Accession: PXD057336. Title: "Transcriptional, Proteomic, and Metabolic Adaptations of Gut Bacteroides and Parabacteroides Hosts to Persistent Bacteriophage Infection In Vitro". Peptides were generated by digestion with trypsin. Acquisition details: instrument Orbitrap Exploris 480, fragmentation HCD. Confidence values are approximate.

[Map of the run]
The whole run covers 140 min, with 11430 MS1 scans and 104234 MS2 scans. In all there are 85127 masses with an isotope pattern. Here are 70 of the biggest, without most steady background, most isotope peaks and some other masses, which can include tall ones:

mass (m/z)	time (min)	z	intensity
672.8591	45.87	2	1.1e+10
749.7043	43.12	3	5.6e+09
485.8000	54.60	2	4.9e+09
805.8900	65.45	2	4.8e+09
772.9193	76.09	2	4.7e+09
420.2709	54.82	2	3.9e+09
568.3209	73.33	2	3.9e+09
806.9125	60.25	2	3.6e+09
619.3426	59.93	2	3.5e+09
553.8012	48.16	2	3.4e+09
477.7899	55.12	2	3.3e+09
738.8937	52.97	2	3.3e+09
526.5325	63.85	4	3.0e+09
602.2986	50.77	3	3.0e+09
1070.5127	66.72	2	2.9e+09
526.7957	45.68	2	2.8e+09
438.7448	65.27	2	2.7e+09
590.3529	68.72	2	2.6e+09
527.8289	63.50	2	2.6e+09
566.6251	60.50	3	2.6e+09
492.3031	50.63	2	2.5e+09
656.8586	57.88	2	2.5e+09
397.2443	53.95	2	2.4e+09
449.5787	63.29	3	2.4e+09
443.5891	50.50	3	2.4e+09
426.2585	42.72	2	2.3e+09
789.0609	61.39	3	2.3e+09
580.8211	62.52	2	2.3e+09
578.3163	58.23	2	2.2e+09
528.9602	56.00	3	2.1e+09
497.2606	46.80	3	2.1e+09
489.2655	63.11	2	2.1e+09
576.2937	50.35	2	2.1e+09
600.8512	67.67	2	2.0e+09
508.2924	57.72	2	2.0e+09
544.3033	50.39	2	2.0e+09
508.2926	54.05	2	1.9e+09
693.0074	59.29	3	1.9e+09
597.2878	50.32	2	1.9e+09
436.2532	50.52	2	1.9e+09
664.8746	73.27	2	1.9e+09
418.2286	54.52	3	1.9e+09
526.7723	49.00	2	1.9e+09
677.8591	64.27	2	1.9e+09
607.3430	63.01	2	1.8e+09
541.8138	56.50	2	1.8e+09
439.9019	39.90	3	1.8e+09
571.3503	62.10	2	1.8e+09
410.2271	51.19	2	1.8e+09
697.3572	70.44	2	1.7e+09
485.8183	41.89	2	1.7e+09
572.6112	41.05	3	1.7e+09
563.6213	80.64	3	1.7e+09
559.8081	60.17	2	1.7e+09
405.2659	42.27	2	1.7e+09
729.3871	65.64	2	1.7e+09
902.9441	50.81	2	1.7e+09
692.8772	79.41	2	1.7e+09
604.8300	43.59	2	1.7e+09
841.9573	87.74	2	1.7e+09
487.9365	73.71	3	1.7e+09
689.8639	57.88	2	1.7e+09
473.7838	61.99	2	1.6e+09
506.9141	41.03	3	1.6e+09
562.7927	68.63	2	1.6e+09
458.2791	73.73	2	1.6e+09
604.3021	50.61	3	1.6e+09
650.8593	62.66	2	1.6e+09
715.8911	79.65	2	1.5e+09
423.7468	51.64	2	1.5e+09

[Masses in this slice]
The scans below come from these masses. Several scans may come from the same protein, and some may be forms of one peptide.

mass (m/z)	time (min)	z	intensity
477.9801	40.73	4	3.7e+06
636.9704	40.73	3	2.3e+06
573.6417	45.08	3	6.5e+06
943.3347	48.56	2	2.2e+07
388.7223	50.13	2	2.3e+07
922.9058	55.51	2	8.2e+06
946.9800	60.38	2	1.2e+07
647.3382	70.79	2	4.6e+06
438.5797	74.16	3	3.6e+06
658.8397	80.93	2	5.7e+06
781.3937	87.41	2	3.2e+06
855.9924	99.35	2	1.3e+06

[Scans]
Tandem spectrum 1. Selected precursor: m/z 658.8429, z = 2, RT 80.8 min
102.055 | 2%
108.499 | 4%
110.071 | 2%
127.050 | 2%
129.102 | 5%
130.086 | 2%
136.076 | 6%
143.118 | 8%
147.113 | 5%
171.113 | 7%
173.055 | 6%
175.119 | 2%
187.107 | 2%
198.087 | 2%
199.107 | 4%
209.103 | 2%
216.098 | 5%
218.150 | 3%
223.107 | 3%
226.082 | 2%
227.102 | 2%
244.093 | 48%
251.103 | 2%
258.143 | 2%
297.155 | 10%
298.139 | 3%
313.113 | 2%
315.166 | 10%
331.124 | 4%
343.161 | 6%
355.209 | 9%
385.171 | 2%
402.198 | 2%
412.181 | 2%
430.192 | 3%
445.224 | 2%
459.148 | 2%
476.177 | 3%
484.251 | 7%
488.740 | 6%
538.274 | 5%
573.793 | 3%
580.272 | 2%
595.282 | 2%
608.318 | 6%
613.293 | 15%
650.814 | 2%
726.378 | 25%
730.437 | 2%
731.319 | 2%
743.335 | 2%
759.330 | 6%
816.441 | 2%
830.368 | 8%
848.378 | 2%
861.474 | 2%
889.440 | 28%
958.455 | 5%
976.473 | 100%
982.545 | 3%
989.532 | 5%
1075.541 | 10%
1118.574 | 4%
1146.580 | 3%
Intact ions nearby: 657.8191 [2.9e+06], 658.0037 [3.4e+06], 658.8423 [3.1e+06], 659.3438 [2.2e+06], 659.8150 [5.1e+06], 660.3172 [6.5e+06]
Marked peaks:
  102.06 E immonium
  129.10 y1-H2O
  130.09 y1-NH3
  147.11 y1
  171.11 a2
  199.11 b2
  385.17 b4
  608.32 y11++
  730.44 y6
  861.47 y7
  989.53 y9
  1118.57 y10
ID: TPEGAMLEELVK, probability 90%
Protein: Outer membrane protein beta-barrel domain-containing protein (BILFYP9_03175, A0A6N2WAK3, Bacteroides intestinalis)

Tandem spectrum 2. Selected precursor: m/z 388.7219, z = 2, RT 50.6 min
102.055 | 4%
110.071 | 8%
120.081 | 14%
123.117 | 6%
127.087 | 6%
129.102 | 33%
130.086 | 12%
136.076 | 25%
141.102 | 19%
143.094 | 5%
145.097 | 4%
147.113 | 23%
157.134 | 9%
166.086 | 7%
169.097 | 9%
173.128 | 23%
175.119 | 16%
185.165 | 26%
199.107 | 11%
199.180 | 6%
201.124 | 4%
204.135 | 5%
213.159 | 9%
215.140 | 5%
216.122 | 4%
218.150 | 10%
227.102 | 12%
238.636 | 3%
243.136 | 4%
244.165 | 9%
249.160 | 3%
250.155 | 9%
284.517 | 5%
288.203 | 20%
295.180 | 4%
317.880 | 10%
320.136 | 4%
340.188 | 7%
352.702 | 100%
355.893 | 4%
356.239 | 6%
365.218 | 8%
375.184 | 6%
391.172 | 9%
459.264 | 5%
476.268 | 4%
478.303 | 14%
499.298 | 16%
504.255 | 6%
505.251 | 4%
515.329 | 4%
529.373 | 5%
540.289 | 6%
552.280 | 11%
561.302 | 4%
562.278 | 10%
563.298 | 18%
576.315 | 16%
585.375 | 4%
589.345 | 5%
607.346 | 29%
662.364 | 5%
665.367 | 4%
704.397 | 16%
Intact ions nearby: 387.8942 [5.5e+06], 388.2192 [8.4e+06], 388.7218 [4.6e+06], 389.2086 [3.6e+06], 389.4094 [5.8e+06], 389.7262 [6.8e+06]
Marked peaks: -
ID: unknown

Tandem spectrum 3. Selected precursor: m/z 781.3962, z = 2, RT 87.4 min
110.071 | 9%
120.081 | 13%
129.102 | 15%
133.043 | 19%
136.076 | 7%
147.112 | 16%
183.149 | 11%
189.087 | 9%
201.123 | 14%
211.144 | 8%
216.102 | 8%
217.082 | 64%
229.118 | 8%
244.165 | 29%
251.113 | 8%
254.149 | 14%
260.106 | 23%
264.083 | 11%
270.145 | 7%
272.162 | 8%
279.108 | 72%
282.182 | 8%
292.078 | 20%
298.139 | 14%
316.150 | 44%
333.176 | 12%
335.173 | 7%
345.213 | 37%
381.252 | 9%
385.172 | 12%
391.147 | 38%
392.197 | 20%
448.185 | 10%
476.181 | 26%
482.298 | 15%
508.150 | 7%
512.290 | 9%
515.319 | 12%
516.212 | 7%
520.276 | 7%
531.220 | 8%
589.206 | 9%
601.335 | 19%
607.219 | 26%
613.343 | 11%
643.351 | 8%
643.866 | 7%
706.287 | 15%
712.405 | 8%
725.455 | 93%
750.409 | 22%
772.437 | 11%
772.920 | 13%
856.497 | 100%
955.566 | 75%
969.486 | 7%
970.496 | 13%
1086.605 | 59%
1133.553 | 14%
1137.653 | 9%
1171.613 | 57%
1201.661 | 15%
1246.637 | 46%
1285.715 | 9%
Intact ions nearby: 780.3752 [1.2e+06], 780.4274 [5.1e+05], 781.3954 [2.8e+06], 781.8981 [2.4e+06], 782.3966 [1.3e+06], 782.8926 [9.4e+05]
Marked peaks:
  129.10 y1-H2O
  133.04 C(cam) immonium
  147.11 y1
  183.15 internal-PI-CO
  189.09 a2
  201.12 internal-VT
  211.14 internal-PI
  217.08 b2
  244.17 y2
  254.15 internal-AVT-H2O
  260.11 internal-VC[Carbamidomethyl]
  264.08 internal-C[Carbamidomethyl]M-CO
  272.16 internal-AVT
  282.18 internal-PIA
  292.08 internal-C[Carbamidomethyl]M
  298.14 b3-H2O
  316.15 b3
  345.21 y3
  381.25 internal-PIAV
  391.15 internal-VC[Carbamidomethyl]M
  448.19 a4
  476.18 b4
  482.30 internal-PIAVT
  515.32 y5
  589.21 b5-H2O
  607.22 b5
  706.29 b6
  725.46 y7
  856.50 y8
  955.57 y9
  1086.61 y10
  1246.64 y11
ID: TDVC[Carbamidomethyl]MVMPIAVTPK, probability 99%
Protein: Regulatory protein SoxS (soxS_1, A0A6N2QVX4, Bacteroides intestinalis)

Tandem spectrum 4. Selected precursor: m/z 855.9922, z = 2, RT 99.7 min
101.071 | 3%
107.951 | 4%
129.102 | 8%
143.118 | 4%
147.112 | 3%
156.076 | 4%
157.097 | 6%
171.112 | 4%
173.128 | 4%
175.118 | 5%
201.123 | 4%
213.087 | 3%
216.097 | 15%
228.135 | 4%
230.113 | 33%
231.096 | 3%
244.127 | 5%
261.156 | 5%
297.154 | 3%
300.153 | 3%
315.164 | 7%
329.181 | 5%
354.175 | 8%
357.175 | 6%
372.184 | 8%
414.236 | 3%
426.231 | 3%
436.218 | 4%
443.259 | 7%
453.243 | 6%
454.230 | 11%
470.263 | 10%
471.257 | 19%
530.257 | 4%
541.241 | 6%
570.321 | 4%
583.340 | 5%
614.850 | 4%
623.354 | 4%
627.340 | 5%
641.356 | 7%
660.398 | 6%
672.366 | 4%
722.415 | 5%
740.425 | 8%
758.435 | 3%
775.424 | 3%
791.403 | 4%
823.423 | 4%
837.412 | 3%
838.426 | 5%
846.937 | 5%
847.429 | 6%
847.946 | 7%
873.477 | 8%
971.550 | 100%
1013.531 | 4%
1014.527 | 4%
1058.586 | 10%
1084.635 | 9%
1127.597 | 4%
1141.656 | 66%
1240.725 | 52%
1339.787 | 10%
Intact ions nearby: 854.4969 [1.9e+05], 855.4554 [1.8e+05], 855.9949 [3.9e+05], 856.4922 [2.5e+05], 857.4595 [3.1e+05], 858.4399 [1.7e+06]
Marked peaks:
  101.07 Q immonium
  129.10 a2
  143.12 internal-GL-CO
  157.10 b2
  171.11 internal-GL
  175.12 y1
  216.10 internal-SQ
  228.14 internal-QV
  244.13 b3
  297.15 internal-VSQ-H2O
  315.16 internal-VSQ
  354.18 b4-H2O
  372.18 b4
  414.24 internal-VSQV
  443.26 a5
  453.24 b5-H2O
  454.23 b5-NH3
  471.26 b5
  570.32 b6
  627.34 b7
  660.40 y6
  722.42 b8-H2O
  740.43 b8
  775.42 y7
  971.55 y9
  1084.64 y10
  1141.66 y11
  1240.73 y12
  1339.79 y13
ID: GVSQVVGLPVDVSSVIR, probability 99%
Protein: DNA utilization protein GntX (BILFYP9_03203, A0A6N2W7M6, Bacteroides intestinalis)

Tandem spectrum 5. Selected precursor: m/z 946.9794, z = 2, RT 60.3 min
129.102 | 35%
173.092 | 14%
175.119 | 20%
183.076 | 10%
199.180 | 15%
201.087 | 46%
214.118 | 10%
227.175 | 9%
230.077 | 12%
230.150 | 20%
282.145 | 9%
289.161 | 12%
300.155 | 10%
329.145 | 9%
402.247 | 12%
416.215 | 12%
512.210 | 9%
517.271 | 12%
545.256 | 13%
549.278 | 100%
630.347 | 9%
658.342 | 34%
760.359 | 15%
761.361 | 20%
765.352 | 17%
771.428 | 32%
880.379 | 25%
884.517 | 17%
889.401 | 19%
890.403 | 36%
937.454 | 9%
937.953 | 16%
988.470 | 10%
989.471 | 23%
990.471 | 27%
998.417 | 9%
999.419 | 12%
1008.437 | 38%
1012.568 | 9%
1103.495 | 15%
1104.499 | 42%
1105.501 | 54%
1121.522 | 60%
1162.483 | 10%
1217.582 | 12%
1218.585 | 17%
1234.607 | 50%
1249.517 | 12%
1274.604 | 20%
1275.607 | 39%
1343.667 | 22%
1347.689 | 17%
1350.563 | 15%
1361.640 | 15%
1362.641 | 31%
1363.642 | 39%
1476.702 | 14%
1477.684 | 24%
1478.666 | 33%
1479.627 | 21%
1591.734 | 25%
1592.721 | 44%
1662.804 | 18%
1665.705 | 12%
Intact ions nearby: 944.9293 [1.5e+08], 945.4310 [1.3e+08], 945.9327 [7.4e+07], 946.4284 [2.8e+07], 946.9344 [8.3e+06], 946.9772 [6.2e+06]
Marked peaks: -
ID: unknown
A peptide near this m/z would explain some peaks: TKADEIILQDTDPNYR, 2+, precursor 946.47. Ions: y1 175.12, b2 230.15, b4 416.22, b5 545.26, y4 549.28, b6 658.34, y6 765.35, b7 771.43, y7 880.38, y8 1008.44, b9 1012.57, y9 1121.52, y10 1234.61, b12 1343.67, y11 1347.69, y14 1662.80

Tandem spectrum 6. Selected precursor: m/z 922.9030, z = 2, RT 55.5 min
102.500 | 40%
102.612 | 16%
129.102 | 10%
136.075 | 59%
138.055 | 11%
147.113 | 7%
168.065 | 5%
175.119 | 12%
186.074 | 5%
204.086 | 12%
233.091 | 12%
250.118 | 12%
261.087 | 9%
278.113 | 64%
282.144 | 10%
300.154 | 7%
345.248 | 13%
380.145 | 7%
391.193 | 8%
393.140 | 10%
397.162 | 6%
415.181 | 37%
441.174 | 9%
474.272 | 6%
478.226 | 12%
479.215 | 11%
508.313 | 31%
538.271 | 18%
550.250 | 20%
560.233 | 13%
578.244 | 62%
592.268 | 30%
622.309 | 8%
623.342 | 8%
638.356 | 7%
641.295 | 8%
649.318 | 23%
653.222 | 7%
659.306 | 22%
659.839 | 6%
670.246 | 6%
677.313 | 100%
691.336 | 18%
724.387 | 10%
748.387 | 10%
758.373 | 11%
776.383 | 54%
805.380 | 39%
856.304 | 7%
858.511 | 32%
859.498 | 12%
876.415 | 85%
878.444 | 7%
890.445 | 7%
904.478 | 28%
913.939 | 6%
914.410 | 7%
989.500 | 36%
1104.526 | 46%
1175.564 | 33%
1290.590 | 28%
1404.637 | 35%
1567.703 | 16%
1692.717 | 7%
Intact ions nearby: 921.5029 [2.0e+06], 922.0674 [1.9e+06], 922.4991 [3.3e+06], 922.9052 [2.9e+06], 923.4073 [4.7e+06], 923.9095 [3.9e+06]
Marked peaks:
  136.08 Y immonium
  175.12 y1
  250.12 a2
  261.09 b2-NH3
  278.11 b2
  300.15 internal-ADI
  391.19 y3
  393.14 internal-YND
  415.18 internal-DADI
  441.17 b3
  478.23 y4
  592.27 y5
  653.22 b5-NH3
  670.25 b5
  691.34 y6
  805.38 y7
  856.30 b7
  876.42 y8
  989.50 y9
  1104.53 y10
  1175.56 y11
  1290.59 y12
  1404.64 y13
  1567.70 y14
ID: YNYNDADIANVNSSER, probability 99%
Protein: Outer membrane protein beta-barrel domain-containing protein (BILFYP9_03175, A0A6N2WAK3, Bacteroides intestinalis)

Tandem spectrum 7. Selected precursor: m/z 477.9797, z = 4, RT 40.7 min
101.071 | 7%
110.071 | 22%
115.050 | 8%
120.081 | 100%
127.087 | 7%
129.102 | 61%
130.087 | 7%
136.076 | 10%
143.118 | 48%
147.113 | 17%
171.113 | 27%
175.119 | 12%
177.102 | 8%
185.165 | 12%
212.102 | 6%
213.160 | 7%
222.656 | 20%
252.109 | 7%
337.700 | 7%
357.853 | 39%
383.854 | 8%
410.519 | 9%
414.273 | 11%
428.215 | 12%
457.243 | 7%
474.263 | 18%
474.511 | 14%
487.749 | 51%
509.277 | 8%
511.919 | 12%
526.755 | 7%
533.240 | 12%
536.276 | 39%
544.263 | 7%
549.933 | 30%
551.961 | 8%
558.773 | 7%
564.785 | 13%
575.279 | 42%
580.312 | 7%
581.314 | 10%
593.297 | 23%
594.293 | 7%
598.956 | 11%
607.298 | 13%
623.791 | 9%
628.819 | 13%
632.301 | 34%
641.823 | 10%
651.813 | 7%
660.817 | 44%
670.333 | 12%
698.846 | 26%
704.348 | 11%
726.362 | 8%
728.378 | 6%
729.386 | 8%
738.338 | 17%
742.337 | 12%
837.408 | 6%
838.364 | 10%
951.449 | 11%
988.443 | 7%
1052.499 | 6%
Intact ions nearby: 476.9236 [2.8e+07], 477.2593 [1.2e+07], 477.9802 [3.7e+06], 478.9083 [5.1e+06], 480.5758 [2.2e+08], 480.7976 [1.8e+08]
Marked peaks:
  110.07 H immonium
  115.05 b2
  120.08 F immonium
  175.12 y1
  212.10 internal-GGP
  252.11 internal-GGH
  357.85 y12+++
  428.22 y15+++
  487.75 y11++
  511.92 y18+++
  536.28 y12++
  549.93 y20+++
  564.79 y13++
  593.30 y14++
  598.96 y21+++
  607.30 y7
  641.82 y15++
  651.81 b16++
  670.33 y16++
  698.85 y17++
  704.35 y8
  838.36 b11
ID: GGFGGHGGPGGPGGRPGGFGGGR, probability 99%
Protein: Outer membrane protein beta-barrel domain-containing protein (BILFYP9_03175, A0A6N2WAK3, Bacteroides intestinalis)

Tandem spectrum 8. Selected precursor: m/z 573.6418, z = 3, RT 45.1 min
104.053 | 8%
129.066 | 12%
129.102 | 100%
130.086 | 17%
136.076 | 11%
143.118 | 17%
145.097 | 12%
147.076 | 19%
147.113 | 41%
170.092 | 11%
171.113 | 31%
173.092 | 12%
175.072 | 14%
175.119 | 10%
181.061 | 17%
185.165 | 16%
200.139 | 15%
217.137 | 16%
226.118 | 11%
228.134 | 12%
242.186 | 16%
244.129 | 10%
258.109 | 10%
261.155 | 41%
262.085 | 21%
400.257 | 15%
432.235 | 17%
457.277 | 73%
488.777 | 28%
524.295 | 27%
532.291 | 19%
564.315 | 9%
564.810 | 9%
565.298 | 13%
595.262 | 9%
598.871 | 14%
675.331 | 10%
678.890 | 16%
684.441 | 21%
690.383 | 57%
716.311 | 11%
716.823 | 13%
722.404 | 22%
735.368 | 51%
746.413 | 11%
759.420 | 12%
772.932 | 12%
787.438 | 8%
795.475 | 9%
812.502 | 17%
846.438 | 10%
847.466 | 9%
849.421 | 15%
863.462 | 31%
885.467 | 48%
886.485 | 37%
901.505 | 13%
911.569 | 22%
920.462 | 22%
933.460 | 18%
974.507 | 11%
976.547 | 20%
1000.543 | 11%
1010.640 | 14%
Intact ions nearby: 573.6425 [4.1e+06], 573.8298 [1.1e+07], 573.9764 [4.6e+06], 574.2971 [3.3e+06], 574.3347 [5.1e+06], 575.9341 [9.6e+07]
Marked peaks:
  129.10 y1-H2O
  130.09 y1-NH3
  147.08 a2
  147.11 y1
  175.07 b2
  258.11 b3-H2O
  400.26 y4
  598.87 y12++
  678.89 y13++
  684.44 y7
  722.40 y14++
  772.93 y15++
  795.48 y8-NH3
  812.50 y8
  911.57 y9
  1010.64 y10
ID: SSTSC[Carbamidomethyl]SVVVQGVKPGVK, probability 99%
Protein: Peptidase C45 hydrolase domain-containing protein (DWZ32_10375, A0AB37ME44, Bacteroides intestinalis)
Likely also present: VALKYDPVNK, 2+, precursor 573.83. Ions: b2 171.11, y2 261.16, y4 457.28, b6 690.38, y6 735.37, b7 787.44, y7 863.46, y8 976.55, b9 1000.54

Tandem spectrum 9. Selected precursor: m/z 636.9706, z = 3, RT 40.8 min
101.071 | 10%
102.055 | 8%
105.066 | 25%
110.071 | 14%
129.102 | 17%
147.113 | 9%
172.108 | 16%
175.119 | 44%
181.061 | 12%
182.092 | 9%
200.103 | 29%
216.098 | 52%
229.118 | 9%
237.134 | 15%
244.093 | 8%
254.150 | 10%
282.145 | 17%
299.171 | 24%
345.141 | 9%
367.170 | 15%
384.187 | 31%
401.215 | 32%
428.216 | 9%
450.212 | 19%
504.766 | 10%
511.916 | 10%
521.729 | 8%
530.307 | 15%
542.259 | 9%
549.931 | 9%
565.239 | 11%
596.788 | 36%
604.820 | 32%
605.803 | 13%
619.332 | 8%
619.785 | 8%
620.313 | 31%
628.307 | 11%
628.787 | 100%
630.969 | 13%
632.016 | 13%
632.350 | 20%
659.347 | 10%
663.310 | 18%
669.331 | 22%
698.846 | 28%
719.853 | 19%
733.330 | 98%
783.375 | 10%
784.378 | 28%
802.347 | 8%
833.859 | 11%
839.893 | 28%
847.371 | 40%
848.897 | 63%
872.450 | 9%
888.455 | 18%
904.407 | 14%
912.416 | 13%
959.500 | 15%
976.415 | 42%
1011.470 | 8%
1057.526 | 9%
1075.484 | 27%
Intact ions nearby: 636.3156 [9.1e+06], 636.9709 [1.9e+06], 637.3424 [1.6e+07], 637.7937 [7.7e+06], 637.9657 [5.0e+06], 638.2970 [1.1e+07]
Same neutral mass as scan 7, in a different charge state and at about the same time. The peaks in common include scan 7's y1, y17++ and y20+++.
Marked peaks:
  110.07 H immonium
  175.12 y1
  549.93 y20+++
  630.97 precursor-H2O+++
  698.85 y17++
  802.35 b20-NH3++
ID: GGFGGHGGPGGPGGRPGGFGGGR, probability 60%
Protein: Outer membrane protein beta-barrel domain-containing protein (BILFYP9_03175, A0A6N2WAK3, Bacteroides intestinalis), if the peptide is right
Likely also present: QAVENPADGAM[Oxidation]R, 2+, precursor 637.79. Ions: b2 200.10, b3 299.17, b4 428.22, y4 450.21, b5 542.26, y5 565.24, y7 733.33, y8 847.37, y9 976.42, y10 1075.48

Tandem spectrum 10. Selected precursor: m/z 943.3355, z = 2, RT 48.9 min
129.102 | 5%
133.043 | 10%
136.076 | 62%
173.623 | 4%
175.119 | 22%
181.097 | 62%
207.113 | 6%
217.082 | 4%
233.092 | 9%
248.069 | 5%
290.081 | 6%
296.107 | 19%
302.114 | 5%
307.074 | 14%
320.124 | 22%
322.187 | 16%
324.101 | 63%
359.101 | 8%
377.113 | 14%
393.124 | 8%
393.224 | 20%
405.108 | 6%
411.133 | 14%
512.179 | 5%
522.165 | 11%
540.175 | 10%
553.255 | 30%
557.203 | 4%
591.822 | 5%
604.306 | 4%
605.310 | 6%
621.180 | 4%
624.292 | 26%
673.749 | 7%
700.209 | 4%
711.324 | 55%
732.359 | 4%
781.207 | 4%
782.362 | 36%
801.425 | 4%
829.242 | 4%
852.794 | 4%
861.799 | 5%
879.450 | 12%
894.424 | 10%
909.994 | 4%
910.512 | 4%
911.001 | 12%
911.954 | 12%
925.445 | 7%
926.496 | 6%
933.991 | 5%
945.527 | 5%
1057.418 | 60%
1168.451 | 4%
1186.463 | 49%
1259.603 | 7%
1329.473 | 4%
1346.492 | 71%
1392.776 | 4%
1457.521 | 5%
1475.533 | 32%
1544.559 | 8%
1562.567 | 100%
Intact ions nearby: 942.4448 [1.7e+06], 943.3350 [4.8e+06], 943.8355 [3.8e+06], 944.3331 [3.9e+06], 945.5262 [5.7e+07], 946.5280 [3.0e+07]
Marked peaks:
  133.04 C(cam) immonium
  136.08 Y immonium
  175.12 y1
  217.08 internal-SE
  248.07 internal-C[Carbamidomethyl]S
  290.08 internal-EC[Carbamidomethyl]
  296.11 a2
  322.19 y2
  324.10 b2
  359.10 internal-C[Carbamidomethyl]SE-H2O
  377.11 internal-C[Carbamidomethyl]SE
  393.12 b3-H2O
  393.22 y3
  405.11 internal-C[Carbamidomethyl]ED
  411.13 b3
  512.18 a4
  522.17 b4-H2O
  540.18 b4
  553.26 y4
  624.29 y5
  673.75 y11++
  700.21 b5
  711.32 y6
  782.36 y7
  829.24 b6
  852.79 y14-H2O++
  861.80 y14++
  1057.42 y9
  1168.45 y10-H2O
  1186.46 y10
  1329.47 y11-NH3
  1346.49 y11
  1457.52 y12-H2O
  1475.53 y12
  1544.56 y13-H2O
  1562.57 y13
ID: YC[Carbamidomethyl]SEC[Carbamidomethyl]EDC[Carbamidomethyl]ASAC[Carbamidomethyl]AFR, probability 99%
Protein: 4Fe-4S dicluster domain-containing protein (DWX27_13195, A0A412P7Z1, Bacteroides intestinalis)

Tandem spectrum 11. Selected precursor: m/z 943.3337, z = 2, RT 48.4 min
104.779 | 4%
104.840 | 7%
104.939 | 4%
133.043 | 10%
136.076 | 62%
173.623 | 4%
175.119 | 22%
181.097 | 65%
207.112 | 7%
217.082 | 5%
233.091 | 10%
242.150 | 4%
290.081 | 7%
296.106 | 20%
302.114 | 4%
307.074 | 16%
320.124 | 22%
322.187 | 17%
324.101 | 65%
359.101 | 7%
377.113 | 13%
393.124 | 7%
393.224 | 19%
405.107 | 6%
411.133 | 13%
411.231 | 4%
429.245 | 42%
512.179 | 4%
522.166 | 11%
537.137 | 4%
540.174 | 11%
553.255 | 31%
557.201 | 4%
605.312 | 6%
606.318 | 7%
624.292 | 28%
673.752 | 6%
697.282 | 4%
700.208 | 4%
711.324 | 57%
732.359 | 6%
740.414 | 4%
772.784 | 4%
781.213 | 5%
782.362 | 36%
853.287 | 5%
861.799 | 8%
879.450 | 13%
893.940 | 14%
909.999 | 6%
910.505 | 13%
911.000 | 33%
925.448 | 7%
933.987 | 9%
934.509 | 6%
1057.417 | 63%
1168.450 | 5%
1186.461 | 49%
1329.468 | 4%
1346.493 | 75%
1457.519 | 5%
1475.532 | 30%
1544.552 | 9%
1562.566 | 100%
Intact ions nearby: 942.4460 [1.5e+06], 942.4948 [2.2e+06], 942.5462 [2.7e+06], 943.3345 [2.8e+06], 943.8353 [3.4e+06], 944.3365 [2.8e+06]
The same precursor as scan 10 and at about the same time. Recurring here: that scan's y7, y9, y10, y11, y11++, y12, y13 and y14++.
Marked peaks:
  133.04 C(cam) immonium
  136.08 Y immonium
  175.12 y1
  217.08 internal-SE
  290.08 internal-EC[Carbamidomethyl]
  296.11 a2
  322.19 y2
  324.10 b2
  359.10 internal-C[Carbamidomethyl]SE-H2O
  377.11 internal-C[Carbamidomethyl]SE
  393.12 b3-H2O
  393.22 y3
  405.11 internal-C[Carbamidomethyl]ED
  411.13 b3
  512.18 a4
  522.17 b4-H2O
  540.17 b4
  553.26 y4
  624.29 y5
  673.75 y11++
  700.21 b5
  711.32 y6
  772.78 y13-H2O++
  782.36 y7
  853.29 y14-NH3++
  861.80 y14++
  1057.42 y9
  1168.45 y10-H2O
  1186.46 y10
  1329.47 y11-NH3
  1346.49 y11
  1457.52 y12-H2O
  1475.53 y12
  1544.55 y13-H2O
  1562.57 y13
ID: YC[Carbamidomethyl]SEC[Carbamidomethyl]EDC[Carbamidomethyl]ASAC[Carbamidomethyl]AFR, probability 99%
Protein: 4Fe-4S dicluster domain-containing protein (DWX27_13195, A0A412P7Z1, Bacteroides intestinalis)

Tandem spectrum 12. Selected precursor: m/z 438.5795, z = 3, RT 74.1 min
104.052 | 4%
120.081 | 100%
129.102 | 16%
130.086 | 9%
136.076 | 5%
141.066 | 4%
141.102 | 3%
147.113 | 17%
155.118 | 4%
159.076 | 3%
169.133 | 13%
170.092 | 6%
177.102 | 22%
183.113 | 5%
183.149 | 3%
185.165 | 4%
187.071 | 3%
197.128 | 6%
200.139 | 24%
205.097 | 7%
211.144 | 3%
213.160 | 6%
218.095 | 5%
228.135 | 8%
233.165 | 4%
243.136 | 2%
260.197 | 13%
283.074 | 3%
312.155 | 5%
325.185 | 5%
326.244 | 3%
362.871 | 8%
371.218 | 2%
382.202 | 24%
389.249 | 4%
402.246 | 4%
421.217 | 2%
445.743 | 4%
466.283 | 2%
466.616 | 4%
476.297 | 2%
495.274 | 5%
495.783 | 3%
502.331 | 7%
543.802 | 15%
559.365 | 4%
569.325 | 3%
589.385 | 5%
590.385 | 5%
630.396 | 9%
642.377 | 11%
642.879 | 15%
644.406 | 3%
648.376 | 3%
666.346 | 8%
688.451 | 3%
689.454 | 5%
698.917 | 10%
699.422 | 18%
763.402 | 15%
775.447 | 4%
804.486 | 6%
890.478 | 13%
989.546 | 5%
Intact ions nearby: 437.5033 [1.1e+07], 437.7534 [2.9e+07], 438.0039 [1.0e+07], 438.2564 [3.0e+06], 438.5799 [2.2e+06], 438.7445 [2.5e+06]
Marked peaks:
  104.05 M immonium
  129.10 y1-H2O
  130.09 y1-NH3
  147.11 y1
  200.14 a2
  228.14 b2
  260.20 y2
  312.16 internal-PVD
  325.19 b3
  362.87 y9+++
  445.74 y7++
  495.27 y8++
  543.80 y9++
  644.41 y5
  775.45 y6
  890.48 y7
  989.55 y8
ID: NLPVDMIDRLK, probability 99%
Protein: Outer membrane protein beta-barrel domain-containing protein (BILFYP9_03175, A0A6N2WAK3, Bacteroides intestinalis)

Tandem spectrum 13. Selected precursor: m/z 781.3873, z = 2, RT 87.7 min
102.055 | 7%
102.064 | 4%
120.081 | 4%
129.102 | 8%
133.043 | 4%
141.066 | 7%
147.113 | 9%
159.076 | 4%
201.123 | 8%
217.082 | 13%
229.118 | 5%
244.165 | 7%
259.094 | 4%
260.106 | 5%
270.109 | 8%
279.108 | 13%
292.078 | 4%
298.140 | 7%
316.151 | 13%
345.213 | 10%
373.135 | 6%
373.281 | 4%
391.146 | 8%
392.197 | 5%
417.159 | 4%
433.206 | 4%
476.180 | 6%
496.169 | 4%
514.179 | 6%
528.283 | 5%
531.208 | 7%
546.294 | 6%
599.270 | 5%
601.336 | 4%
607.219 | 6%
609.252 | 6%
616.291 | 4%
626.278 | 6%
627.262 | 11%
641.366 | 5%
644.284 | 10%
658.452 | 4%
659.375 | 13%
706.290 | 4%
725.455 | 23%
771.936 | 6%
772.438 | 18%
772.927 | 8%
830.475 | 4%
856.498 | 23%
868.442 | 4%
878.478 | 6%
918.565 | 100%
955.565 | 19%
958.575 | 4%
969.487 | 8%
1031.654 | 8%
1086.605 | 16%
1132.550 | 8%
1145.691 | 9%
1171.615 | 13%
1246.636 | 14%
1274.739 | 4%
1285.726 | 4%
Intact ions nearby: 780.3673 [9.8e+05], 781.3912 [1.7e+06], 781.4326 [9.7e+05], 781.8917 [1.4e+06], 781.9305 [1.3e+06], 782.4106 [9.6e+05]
Same precursor as scan 3 and at about the same time. Recurring here: that scan's y1, y2, y3, y7, y8, y9, y10 and y11.
Marked peaks:
  129.10 y1-H2O
  133.04 C(cam) immonium
  147.11 y1
  217.08 b2
  244.17 y2
  298.14 b3-H2O
  316.15 b3
  345.21 y3
  391.15 internal-VC[Carbamidomethyl]M
  476.18 b4
  607.22 b5
  706.29 b6
  725.46 y7
  856.50 y8
  955.57 y9
  1086.61 y10
  1246.64 y11
ID: TDVC[Carbamidomethyl]MVMPIAVTPK, probability 90%
Protein: Regulatory protein SoxS (soxS_1, A0A6N2QVX4, Bacteroides intestinalis)
Likely also present: GTEENIPYATILIK, 2+, precursor 781.43. Ions: b2 159.08, y3 373.28, b4 417.16, b5 531.21, b6 644.28, y6 658.45, y8 918.57, y9 1031.65, y10 1145.69, y11 1274.74

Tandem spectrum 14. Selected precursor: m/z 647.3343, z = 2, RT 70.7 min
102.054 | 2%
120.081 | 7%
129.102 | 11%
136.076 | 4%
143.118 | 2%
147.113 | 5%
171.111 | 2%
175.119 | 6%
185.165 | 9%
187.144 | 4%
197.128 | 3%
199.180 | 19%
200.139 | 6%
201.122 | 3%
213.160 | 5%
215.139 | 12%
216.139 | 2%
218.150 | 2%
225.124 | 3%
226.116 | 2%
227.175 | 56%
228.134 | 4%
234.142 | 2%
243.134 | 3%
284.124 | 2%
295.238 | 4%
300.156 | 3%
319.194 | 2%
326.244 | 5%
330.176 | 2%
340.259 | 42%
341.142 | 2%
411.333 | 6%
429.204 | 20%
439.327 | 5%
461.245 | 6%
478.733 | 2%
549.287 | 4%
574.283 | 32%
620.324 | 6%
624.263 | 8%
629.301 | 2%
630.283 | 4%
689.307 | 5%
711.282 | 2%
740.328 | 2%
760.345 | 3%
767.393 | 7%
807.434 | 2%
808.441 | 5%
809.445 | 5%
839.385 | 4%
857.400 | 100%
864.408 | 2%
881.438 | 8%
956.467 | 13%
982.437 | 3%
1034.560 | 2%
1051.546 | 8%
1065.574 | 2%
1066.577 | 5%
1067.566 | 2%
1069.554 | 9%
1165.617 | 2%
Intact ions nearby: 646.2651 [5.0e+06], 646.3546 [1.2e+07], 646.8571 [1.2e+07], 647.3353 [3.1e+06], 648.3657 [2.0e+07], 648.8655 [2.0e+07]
Marked peaks:
  102.05 a1
  120.08 F immonium
  129.10 y1-H2O
  147.11 y1
  200.14 y2-H2O
  201.12 y2-NH3
  215.14 a2
  218.15 y2
  225.12 b2-H2O
  243.13 b2
  300.16 b3
  319.19 y3
  549.29 y5
  620.32 y6
  767.39 y7
  864.41 y8-NH3
  881.44 y8
  1051.55 y10
ID: ELGLNFATETAK, probability 90%
Protein: Outer membrane protein beta-barrel domain-containing protein (BILFYP9_03175, A0A6N2WAK3, Bacteroides intestinalis)

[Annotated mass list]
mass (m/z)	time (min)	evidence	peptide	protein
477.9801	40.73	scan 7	GGFGGHGGPGGPGGRPGGFGGGR	Outer membrane protein beta-barrel domain-containing protein (A0A6N2WAK3)
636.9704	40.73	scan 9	GGFGGHGGPGGPGGRPGGFGGGR (uncertain)	Outer membrane protein beta-barrel domain-containing protein (A0A6N2WAK3), if the peptide is right
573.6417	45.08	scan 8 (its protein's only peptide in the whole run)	SSTSC[Carbamidomethyl]SVVVQGVKPGVK	Peptidase C45 hydrolase domain-containing protein (A0AB37ME44) (rests on one peptide)
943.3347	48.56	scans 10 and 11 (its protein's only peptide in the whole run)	YC[Carbamidomethyl]SEC[Carbamidomethyl]EDC[Carbamidomethyl]ASAC[Carbamidomethyl]AFR	4Fe-4S dicluster domain-containing protein (A0A412P7Z1) (rests on one peptide)
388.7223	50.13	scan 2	unassigned	-
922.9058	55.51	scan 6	YNYNDADIANVNSSER	Outer membrane protein beta-barrel domain-containing protein (A0A6N2WAK3)
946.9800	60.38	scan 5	unassigned	-
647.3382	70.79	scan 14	ELGLNFATETAK	Outer membrane protein beta-barrel domain-containing protein (A0A6N2WAK3)
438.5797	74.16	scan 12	NLPVDMIDRLK	Outer membrane protein beta-barrel domain-containing protein (A0A6N2WAK3)
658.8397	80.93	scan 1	TPEGAMLEELVK	Outer membrane protein beta-barrel domain-containing protein (A0A6N2WAK3)
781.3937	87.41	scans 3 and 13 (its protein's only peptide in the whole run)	TDVC[Carbamidomethyl]MVMPIAVTPK	Regulatory protein SoxS (A0A6N2QVX4) (rests on one peptide)
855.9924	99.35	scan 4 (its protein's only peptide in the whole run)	GVSQVVGLPVDVSSVIR	DNA utilization protein GntX (A0A6N2W7M6) (rests on one peptide)

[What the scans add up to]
- Scans 1, 6, 7, 12 and 14: 5 peptides of Outer membrane protein beta-barrel domain-containing protein (BILFYP9_03175, A0A6N2WAK3, Bacteroides intestinalis). These scans cover residues 144-155, 196-206, 304-315, 324-339 and 948-970 of its 972 residues. Scan 9 may belong here too.